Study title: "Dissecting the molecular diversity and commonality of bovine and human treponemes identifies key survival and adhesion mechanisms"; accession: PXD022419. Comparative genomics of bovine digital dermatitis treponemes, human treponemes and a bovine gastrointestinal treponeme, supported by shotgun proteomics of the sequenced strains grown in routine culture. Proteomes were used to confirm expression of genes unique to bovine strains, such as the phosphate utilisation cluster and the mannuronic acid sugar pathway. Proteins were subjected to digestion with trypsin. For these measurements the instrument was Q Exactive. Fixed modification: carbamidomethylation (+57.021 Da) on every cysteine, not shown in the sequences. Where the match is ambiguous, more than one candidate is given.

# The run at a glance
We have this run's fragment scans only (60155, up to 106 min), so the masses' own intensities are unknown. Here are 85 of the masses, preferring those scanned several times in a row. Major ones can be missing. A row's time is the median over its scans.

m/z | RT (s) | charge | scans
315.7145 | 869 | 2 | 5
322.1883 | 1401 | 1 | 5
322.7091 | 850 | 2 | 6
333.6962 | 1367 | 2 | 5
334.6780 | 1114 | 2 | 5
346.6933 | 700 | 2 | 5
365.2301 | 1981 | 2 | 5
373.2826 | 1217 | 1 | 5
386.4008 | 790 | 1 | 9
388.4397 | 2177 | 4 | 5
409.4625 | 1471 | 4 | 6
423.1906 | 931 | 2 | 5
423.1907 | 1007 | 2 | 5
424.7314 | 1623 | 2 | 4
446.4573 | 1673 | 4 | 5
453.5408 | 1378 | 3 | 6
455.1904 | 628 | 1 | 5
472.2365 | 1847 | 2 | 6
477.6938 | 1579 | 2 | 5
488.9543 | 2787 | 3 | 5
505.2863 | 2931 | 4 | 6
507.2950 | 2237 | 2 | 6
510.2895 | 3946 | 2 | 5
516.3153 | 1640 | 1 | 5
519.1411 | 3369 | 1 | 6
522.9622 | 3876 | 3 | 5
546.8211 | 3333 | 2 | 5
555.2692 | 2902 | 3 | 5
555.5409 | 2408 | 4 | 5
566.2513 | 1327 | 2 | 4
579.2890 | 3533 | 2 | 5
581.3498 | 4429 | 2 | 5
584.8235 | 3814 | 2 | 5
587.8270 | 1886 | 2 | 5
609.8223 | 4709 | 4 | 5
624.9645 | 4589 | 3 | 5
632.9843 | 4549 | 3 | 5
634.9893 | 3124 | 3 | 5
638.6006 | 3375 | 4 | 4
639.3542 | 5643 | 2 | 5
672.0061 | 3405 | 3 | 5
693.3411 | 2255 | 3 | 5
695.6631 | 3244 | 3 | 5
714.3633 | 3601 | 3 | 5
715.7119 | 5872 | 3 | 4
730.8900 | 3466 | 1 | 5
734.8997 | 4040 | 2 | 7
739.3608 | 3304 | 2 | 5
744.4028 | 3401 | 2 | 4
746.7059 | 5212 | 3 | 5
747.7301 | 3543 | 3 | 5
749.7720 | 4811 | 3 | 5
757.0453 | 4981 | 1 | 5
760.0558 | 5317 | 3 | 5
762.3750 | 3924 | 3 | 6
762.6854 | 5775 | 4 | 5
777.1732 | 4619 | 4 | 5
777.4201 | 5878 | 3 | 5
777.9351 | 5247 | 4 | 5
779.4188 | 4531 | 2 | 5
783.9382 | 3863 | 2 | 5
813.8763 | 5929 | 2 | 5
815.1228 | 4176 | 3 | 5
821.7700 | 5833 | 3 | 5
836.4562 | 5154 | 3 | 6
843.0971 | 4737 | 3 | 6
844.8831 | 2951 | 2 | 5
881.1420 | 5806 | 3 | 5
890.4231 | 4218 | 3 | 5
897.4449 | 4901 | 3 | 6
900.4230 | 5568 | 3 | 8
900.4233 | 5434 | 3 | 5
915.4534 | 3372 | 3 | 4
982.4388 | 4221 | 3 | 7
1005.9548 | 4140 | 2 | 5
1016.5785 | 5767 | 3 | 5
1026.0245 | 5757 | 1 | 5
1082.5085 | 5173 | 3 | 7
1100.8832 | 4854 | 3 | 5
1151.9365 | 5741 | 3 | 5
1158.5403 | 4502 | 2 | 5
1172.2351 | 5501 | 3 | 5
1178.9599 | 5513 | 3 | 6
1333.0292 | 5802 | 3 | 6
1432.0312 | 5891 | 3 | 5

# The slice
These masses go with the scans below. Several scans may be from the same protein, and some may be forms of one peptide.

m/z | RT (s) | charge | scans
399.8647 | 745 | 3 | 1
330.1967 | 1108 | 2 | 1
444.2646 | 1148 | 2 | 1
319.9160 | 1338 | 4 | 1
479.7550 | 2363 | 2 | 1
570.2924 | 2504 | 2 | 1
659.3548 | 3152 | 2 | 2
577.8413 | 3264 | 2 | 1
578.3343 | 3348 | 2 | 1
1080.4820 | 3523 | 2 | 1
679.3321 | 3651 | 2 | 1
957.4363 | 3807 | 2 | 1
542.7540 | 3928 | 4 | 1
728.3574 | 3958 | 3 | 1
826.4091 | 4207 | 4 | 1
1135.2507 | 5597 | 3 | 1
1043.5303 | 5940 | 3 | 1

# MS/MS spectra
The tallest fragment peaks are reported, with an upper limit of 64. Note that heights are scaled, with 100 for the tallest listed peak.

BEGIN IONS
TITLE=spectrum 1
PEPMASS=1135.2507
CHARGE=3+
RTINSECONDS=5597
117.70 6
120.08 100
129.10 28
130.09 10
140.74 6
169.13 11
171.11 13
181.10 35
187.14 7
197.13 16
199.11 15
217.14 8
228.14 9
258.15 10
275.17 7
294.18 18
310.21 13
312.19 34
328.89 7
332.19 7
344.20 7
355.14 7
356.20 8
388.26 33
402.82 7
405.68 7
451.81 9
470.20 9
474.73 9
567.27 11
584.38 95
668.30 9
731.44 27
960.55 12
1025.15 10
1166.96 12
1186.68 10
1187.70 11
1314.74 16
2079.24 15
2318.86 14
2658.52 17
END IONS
Fragment assignments:
mz,ion
120.08,Imm-F
129.10,y1-H2O
130.09,y1-NH3
169.13,internal PV-CO
171.11,internal PT-CO
181.10,internal PT-H2O
197.13,internal PV
199.11,internal PT
228.14,internal LN
258.15,y2-NH3
275.17,y2
294.18,internal LPT-H2O
310.21,internal PVL
312.19,internal LPT
344.20,internal FPV
388.26,y3
584.38,y5
668.30,b5
731.44,y6
1186.68,y10
1314.74,y11
Putative peptide: FKNYDETLNDFFLPTIMQNLVEFPVLQK
Assignment confidence: high
From: Prolyl oligopeptidase family serine peptidase (FUT82_14215, A0A0B7GV30, Treponema phagedenis)

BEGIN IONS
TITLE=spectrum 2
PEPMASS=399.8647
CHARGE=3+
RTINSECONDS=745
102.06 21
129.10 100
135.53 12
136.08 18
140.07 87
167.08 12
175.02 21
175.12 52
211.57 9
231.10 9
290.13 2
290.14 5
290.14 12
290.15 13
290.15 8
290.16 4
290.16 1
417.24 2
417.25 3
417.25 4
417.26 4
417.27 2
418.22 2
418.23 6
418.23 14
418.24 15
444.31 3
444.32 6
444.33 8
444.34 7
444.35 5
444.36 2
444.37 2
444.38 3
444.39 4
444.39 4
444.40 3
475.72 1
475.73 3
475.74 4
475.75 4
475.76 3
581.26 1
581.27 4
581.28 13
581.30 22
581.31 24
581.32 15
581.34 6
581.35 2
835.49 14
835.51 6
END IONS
Fragment assignments:
mz,ion
102.06,a1
136.08,Imm-Y
175.12,y1
231.10,b2
290.15,y2
418.24,y3
475.73,y7-NH3++
581.31,y4
Putative peptide: ETEEKYKDR
Assignment confidence: moderate
From: Prolyl oligopeptidase family serine peptidase (FUT82_14215, A0A0B7GV30, Treponema phagedenis), if the peptide is right

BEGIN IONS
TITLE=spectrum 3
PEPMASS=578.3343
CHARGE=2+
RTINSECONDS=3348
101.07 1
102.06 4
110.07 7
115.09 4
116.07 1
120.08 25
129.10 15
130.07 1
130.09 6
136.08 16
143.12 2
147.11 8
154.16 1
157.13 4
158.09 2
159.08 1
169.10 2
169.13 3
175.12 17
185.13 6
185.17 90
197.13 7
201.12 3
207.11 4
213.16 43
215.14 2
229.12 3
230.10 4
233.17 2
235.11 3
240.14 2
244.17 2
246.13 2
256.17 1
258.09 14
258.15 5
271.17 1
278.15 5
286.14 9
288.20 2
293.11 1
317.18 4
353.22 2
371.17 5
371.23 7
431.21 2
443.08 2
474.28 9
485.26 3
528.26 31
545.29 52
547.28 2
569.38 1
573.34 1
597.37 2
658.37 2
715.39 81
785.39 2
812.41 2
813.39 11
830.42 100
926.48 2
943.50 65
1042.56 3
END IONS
Fragment assignments:
mz,ion
158.09,y1-NH3
175.12,y1
185.17,a2
201.12,internal IN[+0.9840]-CO
213.16,b2
229.12,internal IN[+0.9840]
230.10,internal PC-CO
258.09,internal PC
271.17,y2-NH3
286.14,internal IN[+0.9840]G
288.20,y2
371.17,internal IPC
431.21,y3-NH3
528.26,y4-NH3
545.29,y4
658.37,y5
715.39,y6
813.39,y7-NH3
830.42,y7
926.48,y8-NH3
943.50,y8
Putative peptide: IVIN[+0.9840]GIPCLR
Assignment confidence: very high
From: Prolyl oligopeptidase family serine peptidase (FUT82_14215, A0A0B7GV30, Treponema phagedenis)

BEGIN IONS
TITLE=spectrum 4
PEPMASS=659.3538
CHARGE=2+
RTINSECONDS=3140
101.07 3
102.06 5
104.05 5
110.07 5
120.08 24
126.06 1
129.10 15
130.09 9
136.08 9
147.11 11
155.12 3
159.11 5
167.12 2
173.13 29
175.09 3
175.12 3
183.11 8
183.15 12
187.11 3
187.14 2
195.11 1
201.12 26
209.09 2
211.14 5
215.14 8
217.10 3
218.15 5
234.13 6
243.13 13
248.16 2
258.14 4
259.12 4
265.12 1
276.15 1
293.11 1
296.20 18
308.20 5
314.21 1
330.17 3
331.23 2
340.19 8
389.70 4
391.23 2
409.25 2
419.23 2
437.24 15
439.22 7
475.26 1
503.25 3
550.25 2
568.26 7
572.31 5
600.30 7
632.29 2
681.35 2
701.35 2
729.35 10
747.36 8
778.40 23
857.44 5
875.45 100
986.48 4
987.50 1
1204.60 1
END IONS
Fragment assignments:
mz,ion
102.06,Imm-E
129.10,y1-H2O
130.09,y1-NH3
136.08,Imm-Y
147.11,y1
167.12,internal PP-CO
173.13,a2
183.11,b2-H2O
183.15,internal PI-CO
195.11,internal PP
201.12,b2
211.14,internal PI
215.14,internal LE-CO
243.13,internal LE
258.14,y2-H2O
265.12,internal EY-CO
276.15,y2
293.11,internal EY
296.20,b3-H2O
308.20,internal PPI
314.21,b3
330.17,internal SLE
340.19,internal LEP
389.70,y6++
437.24,internal LEPP
439.22,y3
503.25,internal PIEY
550.25,y4-H2O
568.26,y4
600.30,internal PPIEY
632.29,internal PIEYE
681.35,y5
729.35,internal PPIEYE
778.40,y6
857.44,y7-H2O
875.45,y7
986.48,y8-H2O
1204.60,y10
Putative peptide: LSLEPPIEYEK
Assignment confidence: very high
From: DUF2764 family protein (FUT82_04640, A0A0B7GUT4, Treponema phagedenis)

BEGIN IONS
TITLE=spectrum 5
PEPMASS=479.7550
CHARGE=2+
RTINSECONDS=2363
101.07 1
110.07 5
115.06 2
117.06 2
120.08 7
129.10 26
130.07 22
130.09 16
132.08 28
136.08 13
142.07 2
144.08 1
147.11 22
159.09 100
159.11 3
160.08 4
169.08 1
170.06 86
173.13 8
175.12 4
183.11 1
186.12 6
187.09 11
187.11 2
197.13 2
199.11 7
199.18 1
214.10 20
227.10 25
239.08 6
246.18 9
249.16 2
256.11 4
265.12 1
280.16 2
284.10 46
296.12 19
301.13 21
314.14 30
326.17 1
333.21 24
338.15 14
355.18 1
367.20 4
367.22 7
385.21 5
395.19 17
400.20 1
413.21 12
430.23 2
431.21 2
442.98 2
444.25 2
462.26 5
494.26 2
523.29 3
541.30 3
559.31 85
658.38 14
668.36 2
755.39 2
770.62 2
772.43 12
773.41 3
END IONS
Fragment assignments:
mz,ion
129.10,y1-H2O
130.09,y1-NH3
147.11,y1
159.09,Imm-W
159.11,internal SV-CO
187.11,internal SV
197.13,internal VP
199.11,internal PE-CO
227.10,internal PE
246.18,y2
280.16,y5++
284.10,b2-NH3
296.12,internal PES-H2O
301.13,b2
314.14,internal PES
326.17,internal VPE
333.21,y3
400.20,b3
413.21,internal VPES
444.25,y4-H2O
462.26,y4
541.30,y5-H2O
559.31,y5
658.38,y6
755.39,y7-NH3
772.43,y7
Putative peptide: WNVPESVK
Assignment confidence: very high
From: DUF2764 family protein (FUT82_04640, A0A0B7GUT4, Treponema phagedenis)

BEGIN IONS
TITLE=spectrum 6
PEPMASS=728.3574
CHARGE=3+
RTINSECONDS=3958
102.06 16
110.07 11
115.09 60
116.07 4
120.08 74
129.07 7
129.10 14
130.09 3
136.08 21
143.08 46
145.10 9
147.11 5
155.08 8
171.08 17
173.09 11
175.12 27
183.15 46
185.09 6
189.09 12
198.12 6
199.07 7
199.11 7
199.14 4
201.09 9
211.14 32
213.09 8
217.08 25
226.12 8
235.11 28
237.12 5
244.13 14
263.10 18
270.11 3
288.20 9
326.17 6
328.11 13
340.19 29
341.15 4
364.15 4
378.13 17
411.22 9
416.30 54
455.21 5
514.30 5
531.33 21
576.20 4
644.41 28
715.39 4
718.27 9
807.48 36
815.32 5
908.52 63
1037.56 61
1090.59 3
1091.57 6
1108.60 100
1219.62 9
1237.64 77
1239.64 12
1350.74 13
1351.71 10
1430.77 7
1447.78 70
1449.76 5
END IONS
Fragment assignments:
mz,ion
102.06,Imm-E
115.09,a2
120.08,Imm-F
136.08,Imm-Y
143.08,b2
145.10,internal AT-CO
155.08,internal AT-H2O
173.09,internal AT
175.12,y1
183.15,internal PL-CO
185.09,internal DP-CO
189.09,internal TD-CO
199.07,internal TD-H2O
201.09,internal EA
211.14,internal PL
213.09,internal DP
217.08,internal TD
226.12,b3-H2O
235.11,internal DF-CO
244.13,b3
263.10,internal DF
288.20,y2
326.17,internal DPL
328.11,internal DDP
340.19,internal PLE
341.15,b4-H2O
364.15,internal TDF
378.13,internal DFD
411.22,internal PLEA
416.30,y3
455.21,internal DPLE
514.30,y4-NH3
531.33,y4
644.41,y5
715.39,y12-H2O++
718.27,b7-H2O
807.48,y6
815.32,b8-H2O
908.52,y7
1037.56,y8
1090.59,y9-H2O
1091.57,y9-NH3
1108.60,y9
1237.64,y10
1350.74,y11
1447.78,y12
Putative peptide: AATDFDDPLEAETYLDKLR
Assignment confidence: very high
From: DUF2764 family protein (FUT82_04640, A0A0B7GUT4, Treponema phagedenis)

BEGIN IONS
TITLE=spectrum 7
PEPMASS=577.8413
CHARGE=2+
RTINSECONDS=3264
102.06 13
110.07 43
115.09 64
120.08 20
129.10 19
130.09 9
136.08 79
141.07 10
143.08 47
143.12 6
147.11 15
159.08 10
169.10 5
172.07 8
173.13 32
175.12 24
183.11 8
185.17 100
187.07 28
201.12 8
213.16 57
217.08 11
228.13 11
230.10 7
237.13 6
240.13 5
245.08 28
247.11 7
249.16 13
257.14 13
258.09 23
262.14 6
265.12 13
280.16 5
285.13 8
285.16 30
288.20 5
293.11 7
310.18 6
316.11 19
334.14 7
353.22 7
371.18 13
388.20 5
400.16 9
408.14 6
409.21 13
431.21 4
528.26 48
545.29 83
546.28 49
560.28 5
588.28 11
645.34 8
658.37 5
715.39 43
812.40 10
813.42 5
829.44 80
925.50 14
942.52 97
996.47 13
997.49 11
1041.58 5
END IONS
Compared with scan 3, the neutral mass is about 0.99 Da lighter. The peaks in common include scan 3's b2, y1, y2, y4, y5 and y6. Moved by the same mass: scan 3's y7 to 829.44, y8 to 942.52.
Fragment assignments:
mz,ion
172.07,internal NG
175.12,y1
185.17,a2
213.16,b2
228.13,internal IN
230.10,internal PC-CO
258.09,internal PC
288.20,y2
371.18,internal IPC
431.21,y3-NH3
528.26,y4-NH3
545.29,y4
658.37,y5
715.39,y6
812.40,y7-NH3
829.44,y7
925.50,y8-NH3
942.52,y8
Putative peptide: IVINGIPCLR
Assignment confidence: very high
From: Prolyl oligopeptidase family serine peptidase (FUT82_14215, A0A0B7GV30, Treponema phagedenis)

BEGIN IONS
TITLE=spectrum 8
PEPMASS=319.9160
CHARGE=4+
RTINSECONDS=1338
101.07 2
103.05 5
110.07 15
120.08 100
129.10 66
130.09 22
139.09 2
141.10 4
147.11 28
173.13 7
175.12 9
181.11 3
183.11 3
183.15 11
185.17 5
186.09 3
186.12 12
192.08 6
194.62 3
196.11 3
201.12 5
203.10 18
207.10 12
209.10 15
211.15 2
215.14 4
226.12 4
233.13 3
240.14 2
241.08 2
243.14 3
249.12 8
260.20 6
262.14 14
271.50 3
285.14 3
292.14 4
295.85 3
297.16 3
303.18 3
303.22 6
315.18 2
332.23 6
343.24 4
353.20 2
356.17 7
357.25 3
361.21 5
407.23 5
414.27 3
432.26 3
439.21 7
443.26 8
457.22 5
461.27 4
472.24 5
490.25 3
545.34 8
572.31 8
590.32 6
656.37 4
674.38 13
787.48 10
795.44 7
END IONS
Fragment assignments:
mz,ion
110.07,Imm-H
120.08,Imm-F
129.10,y1-H2O
130.09,y1-NH3
147.11,y1
332.23,y3
356.17,internal AHF
443.26,y4-H2O
457.22,internal AHFT
461.27,y4
572.31,y5-H2O
590.32,y5
Putative peptide: MAHFTVEEGKK
Assignment confidence: high
From: DUF2764 family protein (FUT82_04640, A0A0B7GUT4, Treponema phagedenis)

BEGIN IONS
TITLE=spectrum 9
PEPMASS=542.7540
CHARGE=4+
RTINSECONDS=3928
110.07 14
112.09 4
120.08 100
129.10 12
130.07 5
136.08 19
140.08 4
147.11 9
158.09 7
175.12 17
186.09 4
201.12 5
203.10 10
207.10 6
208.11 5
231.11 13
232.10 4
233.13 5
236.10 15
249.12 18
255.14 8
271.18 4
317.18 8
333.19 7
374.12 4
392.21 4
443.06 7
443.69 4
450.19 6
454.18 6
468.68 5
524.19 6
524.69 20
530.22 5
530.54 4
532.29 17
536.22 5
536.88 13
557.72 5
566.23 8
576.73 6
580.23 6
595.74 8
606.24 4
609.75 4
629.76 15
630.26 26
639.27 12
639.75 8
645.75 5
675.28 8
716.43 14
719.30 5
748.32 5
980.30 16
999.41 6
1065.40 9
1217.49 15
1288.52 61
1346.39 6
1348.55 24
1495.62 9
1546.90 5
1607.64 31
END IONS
Fragment assignments: nothing assigned
Putative peptide: no peptide assigned

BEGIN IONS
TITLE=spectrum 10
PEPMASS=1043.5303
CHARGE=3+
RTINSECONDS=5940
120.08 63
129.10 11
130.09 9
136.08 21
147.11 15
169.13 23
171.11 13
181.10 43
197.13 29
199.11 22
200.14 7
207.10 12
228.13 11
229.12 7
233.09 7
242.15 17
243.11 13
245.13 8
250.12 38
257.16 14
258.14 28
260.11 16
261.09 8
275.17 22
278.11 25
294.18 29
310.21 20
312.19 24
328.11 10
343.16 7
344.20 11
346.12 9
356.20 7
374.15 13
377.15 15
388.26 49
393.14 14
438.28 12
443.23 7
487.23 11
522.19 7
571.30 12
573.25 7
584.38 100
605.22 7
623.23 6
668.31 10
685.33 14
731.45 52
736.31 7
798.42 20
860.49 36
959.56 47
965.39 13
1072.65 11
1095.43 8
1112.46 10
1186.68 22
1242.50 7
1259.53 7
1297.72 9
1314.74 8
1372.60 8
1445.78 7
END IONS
Relative to scan 1, this peptide measures about 275.16 Da lighter. Shared peaks include that scan's y2, y3, y5, y6, y10 and y11. Shifted by that mass: scan 1's b5 to 393.14 (b3 here).
Fragment assignments:
mz,ion
120.08,Imm-F
129.10,y1-H2O
130.09,y1-NH3
136.08,Imm-Y
147.11,y1
169.13,internal PV-CO
171.11,internal PT-CO
181.10,internal PT-H2O
197.13,internal PV
199.11,internal PT
200.14,internal LN-CO
228.13,internal LN
229.12,internal VE
242.15,internal LQ
243.11,internal QN
245.13,internal IM
250.12,a2
257.16,y2-H2O
258.14,y2-NH3
260.11,b2-H2O
261.09,b2-NH3
275.17,y2
278.11,b2
294.18,internal LPT-H2O
310.21,internal PVL
312.19,internal LPT
328.11,internal DET-H2O
343.16,internal LND
344.20,internal FPV
346.12,internal DET
374.15,internal MQN
377.15,internal NDF
388.26,y3
393.14,b3
443.23,internal PTIM
487.23,internal IMQN
522.19,b4
584.38,y5
605.22,b5-H2O
623.23,b5
731.45,y6
736.31,b6
860.49,y7
959.56,y8
965.39,b8
1072.65,y9
1095.43,b9-NH3
1112.46,b9
1186.68,y10
1242.50,b10-NH3
1259.53,b10
1297.72,y11-NH3
1314.74,y11
1372.60,b11
1445.78,y12
Putative peptide: NYDETLNDFFLPTIMQNLVEFPVLQK
Assignment confidence: very high
From: Prolyl oligopeptidase family serine peptidase (FUT82_14215, A0A0B7GV30, Treponema phagedenis)

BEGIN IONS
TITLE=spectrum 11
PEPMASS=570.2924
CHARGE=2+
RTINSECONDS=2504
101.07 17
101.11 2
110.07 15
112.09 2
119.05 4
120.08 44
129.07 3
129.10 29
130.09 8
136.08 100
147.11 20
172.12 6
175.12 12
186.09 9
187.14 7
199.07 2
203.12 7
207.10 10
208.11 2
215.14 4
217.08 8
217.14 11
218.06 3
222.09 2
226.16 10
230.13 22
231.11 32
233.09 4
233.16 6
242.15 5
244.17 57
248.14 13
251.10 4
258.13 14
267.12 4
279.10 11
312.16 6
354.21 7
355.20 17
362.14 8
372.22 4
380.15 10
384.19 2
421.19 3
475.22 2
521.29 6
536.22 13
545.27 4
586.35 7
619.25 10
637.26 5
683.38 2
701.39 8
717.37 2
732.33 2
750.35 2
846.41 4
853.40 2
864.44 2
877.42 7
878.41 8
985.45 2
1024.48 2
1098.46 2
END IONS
Fragment assignments:
mz,ion
101.07,a1
101.11,Imm-K
120.08,Imm-F
129.10,y1-H2O
130.09,y1-NH3
136.08,Imm-Y
147.11,y1
187.14,internal TL-CO
199.07,internal DT-H2O
215.14,internal TL
217.08,internal DT
226.16,y2-H2O
242.15,internal LQ
244.17,y2
248.14,a2
251.10,internal YD-CO
258.13,b2-H2O
279.10,internal YD
354.21,y3-H2O
355.20,y3-NH3
362.14,internal YDT-H2O
372.22,y3
380.15,internal YDT
421.19,b3-H2O
536.22,b4-H2O
586.35,y5
637.26,b5-H2O
683.38,y6-H2O
701.39,y6
750.35,b6-H2O
864.44,y7
878.41,b7-H2O
Putative peptide: QFYDTLQPK
Assignment confidence: very high
From: Prolyl oligopeptidase family serine peptidase (FUT82_14215, A0A0B7GV30, Treponema phagedenis)

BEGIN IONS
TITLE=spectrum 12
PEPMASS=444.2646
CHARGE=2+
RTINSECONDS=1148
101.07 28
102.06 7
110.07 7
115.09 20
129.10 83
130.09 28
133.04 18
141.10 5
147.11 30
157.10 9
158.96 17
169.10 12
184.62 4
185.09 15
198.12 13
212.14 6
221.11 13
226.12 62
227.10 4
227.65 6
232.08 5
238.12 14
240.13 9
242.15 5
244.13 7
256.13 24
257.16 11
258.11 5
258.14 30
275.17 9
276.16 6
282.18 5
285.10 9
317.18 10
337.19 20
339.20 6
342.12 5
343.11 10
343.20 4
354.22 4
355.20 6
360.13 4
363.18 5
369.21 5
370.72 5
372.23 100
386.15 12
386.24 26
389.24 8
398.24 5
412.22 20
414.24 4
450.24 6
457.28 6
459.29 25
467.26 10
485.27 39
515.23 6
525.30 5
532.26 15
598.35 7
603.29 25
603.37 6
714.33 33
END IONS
Fragment assignments:
mz,ion
102.06,Imm-E
129.10,y1-H2O
130.09,y1-NH3
147.11,y1
185.09,b4-NH3++
226.12,b2-H2O
227.10,b2-NH3
244.13,b2
258.14,y2-H2O
276.16,y2
389.24,y3
Putative peptide: KDAAILEK
Assignment confidence: high
From: DUF2764 family protein (FUT82_04640, A0A0B7GUT4, Treponema phagedenis)
Likely co-fragmented peptide: TKSPALQACPQK (3+), giving y2 275.17, b3 317.18, y3 372.23, b4 414.24, b5 485.27, y4 532.26, b6 598.35, y5 603.29

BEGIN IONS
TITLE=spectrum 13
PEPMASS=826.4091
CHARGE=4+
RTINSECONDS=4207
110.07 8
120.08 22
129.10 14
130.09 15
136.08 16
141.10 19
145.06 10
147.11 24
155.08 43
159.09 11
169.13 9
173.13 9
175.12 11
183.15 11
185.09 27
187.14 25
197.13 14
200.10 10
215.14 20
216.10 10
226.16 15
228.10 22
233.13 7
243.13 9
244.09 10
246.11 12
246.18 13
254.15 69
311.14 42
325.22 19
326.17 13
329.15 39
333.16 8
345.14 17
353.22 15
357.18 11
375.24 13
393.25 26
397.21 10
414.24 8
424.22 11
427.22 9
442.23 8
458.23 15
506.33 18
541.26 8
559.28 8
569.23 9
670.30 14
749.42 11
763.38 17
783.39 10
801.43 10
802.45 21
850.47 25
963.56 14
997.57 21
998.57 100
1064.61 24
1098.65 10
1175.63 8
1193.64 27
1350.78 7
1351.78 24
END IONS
Fragment assignments: nothing assigned
Putative peptide: unknown
Some peaks fit a peptide that may have been co-isolated: SGTTLETLTNELFVK (2+), giving b2 145.06, y1 147.11, b3 246.11, y2 246.18, y3 393.25, y4 506.33, y6 749.42, y7 850.47, y8 963.56, y9 1064.61, y10 1193.64

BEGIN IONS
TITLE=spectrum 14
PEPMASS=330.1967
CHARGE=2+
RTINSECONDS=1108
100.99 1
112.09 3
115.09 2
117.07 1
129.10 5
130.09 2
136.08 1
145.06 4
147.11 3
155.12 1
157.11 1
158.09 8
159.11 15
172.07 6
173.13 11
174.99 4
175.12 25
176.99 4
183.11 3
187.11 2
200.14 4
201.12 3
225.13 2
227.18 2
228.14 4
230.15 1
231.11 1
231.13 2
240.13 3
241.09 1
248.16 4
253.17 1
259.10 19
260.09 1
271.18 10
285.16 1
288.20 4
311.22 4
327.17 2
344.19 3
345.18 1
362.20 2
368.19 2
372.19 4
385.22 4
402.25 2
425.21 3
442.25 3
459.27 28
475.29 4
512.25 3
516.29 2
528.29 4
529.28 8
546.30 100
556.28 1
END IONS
Fragment assignments: nothing assigned
Putative peptide: no reliable match

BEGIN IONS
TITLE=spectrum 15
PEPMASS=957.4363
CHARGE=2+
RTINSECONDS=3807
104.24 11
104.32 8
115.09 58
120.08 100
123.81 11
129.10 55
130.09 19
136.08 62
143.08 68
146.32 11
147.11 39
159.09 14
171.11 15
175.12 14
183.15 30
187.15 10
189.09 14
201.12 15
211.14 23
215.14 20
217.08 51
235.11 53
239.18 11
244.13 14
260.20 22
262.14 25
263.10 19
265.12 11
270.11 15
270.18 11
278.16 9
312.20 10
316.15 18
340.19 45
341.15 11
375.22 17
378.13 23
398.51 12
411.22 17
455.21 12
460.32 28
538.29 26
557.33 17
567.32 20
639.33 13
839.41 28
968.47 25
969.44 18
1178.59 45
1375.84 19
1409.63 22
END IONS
Compared with scan 6, this peptide measures about 269.19 Da lighter. Shared peaks include scan 6's b2 and b3. Moved by the same mass: that scan's y4 to 262.14 (y2 here), y5 to 375.22 (y3 here), y6 to 538.29 (y4 here), y7 to 639.33 (y5 here), y9 to 839.41 (y7 here).
Fragment assignments:
mz,ion
115.09,a2
120.08,Imm-F
129.10,y1-H2O
130.09,y1-NH3
136.08,Imm-Y
143.08,b2
147.11,y1
183.15,internal PL-CO
189.09,internal TD-CO
211.14,internal PL
217.08,internal TD
235.11,internal DF-CO
244.13,b3
262.14,y2
263.10,internal DF
265.12,internal TY
340.19,internal PLE
341.15,b4-H2O
375.22,y3
378.13,internal DFD
411.22,internal PLEA
455.21,internal DPLE
538.29,y4
639.33,y5
839.41,y7
968.47,y8
1178.59,y10
Putative peptide: AATDFDDPLEAETYLDK
Assignment confidence: very high
From: DUF2764 family protein (FUT82_04640, A0A0B7GUT4, Treponema phagedenis)

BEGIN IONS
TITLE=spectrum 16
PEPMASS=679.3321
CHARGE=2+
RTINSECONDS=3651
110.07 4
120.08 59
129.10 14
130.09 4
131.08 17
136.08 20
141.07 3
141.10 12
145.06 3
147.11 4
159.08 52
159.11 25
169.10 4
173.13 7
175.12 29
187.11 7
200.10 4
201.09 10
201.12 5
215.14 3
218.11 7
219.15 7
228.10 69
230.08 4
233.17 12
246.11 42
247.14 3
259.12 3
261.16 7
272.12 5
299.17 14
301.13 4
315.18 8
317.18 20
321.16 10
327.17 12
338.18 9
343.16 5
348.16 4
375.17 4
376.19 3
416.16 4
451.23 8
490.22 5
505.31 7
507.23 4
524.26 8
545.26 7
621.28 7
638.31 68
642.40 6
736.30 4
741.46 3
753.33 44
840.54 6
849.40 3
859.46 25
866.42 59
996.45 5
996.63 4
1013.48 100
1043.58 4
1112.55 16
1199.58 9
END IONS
Fragment assignments:
mz,ion
120.08,Imm-F
131.08,a2
136.08,Imm-Y
141.07,b2-H2O
145.06,internal GS
159.08,b2
159.11,internal SV-CO
169.10,internal SV-H2O
175.12,y1
187.11,internal SV
218.11,a3
219.15,internal VF-CO
228.10,b3-H2O
230.08,internal DN
233.17,internal FL-CO
246.11,b3
247.14,internal VF
261.16,internal FL
301.13,internal NW
321.16,y2-NH3
327.17,b4-H2O
338.18,y2
343.16,internal LDN
376.19,internal FLD
416.16,internal DNW
507.23,y3-NH3
524.26,y3
621.28,y4-NH3
638.31,y4
736.30,y5-NH3
753.33,y5
849.40,y6-NH3
866.42,y6
1013.48,y7
1112.55,y8
1199.58,y9
Putative peptide: TGSVFLDNWYR
Assignment confidence: very high
From: DUF2764 family protein (FUT82_04640, A0A0B7GUT4, Treponema phagedenis)

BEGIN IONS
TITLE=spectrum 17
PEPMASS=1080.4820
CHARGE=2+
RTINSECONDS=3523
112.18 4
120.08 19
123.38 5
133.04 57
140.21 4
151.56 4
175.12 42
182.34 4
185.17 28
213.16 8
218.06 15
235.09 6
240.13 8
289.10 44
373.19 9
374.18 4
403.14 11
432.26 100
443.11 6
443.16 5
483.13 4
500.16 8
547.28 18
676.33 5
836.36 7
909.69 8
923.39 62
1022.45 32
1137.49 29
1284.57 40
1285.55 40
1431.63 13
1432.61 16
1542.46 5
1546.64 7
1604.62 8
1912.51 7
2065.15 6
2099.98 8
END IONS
Fragment assignments:
mz,ion
120.08,Imm-F
133.04,Imm-C(cam)
175.12,y1
185.17,a2
213.16,b2
218.06,internal CG
289.10,internal CGA
373.19,b3
403.14,internal CGAN
432.26,y4
547.28,y5
676.33,y6
836.36,y7
923.39,y8
1022.45,y9
1137.49,y10
1284.57,y11
1431.63,y12
Putative peptide: VLCGANNFFDVSCEDGTVR
Assignment confidence: very high
From: Small ribosomal subunit biogenesis GTPase RsgA (rsgA, A0A0B7GX49, Treponema phagedenis)

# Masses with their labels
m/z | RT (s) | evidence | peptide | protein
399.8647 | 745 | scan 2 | ETEEKYKDR (uncertain) | Prolyl oligopeptidase family serine peptidase (A0A0B7GV30), if the peptide is right
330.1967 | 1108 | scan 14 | no label | -
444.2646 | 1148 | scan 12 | KDAAILEK | DUF2764 family protein (A0A0B7GUT4)
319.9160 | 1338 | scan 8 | MAHFTVEEGKK | DUF2764 family protein (A0A0B7GUT4)
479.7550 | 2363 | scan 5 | WNVPESVK | DUF2764 family protein (A0A0B7GUT4)
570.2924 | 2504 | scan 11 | QFYDTLQPK | Prolyl oligopeptidase family serine peptidase (A0A0B7GV30)
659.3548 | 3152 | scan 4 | LSLEPPIEYEK | DUF2764 family protein (A0A0B7GUT4)
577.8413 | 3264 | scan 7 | IVINGIPCLR | Prolyl oligopeptidase family serine peptidase (A0A0B7GV30)
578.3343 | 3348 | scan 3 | IVIN[+0.9840]GIPCLR | Prolyl oligopeptidase family serine peptidase (A0A0B7GV30)
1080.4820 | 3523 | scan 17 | VLCGANNFFDVSCEDGTVR | rsgA
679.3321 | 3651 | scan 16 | TGSVFLDNWYR | DUF2764 family protein (A0A0B7GUT4)
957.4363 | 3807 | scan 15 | AATDFDDPLEAETYLDK | DUF2764 family protein (A0A0B7GUT4)
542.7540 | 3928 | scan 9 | no label | -
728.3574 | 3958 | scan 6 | AATDFDDPLEAETYLDKLR | DUF2764 family protein (A0A0B7GUT4)
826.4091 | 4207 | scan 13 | no label | -
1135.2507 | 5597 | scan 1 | FKNYDETLNDFFLPTIMQNLVEFPVLQK | Prolyl oligopeptidase family serine peptidase (A0A0B7GV30)
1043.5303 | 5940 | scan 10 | NYDETLNDFFLPTIMQNLVEFPVLQK | Prolyl oligopeptidase family serine peptidase (A0A0B7GV30)

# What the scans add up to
- Scans 1, 3, 7, 10 and 11: 4 peptides of Prolyl oligopeptidase family serine peptidase (FUT82_14215, A0A0B7GV30, Treponema phagedenis). These scans cover residues 14-23, 80-107 and 213-221 of its 260 residues. Scan 2 may belong here too.
- Scans 4, 5, 6, 8, 12, 15 and 16: 7 peptides of DUF2764 family protein (FUT82_04640, A0A0B7GUT4, Treponema phagedenis). These scans cover residues 38-67, 86-93, 108-126 and 157-167 of its 184 residues.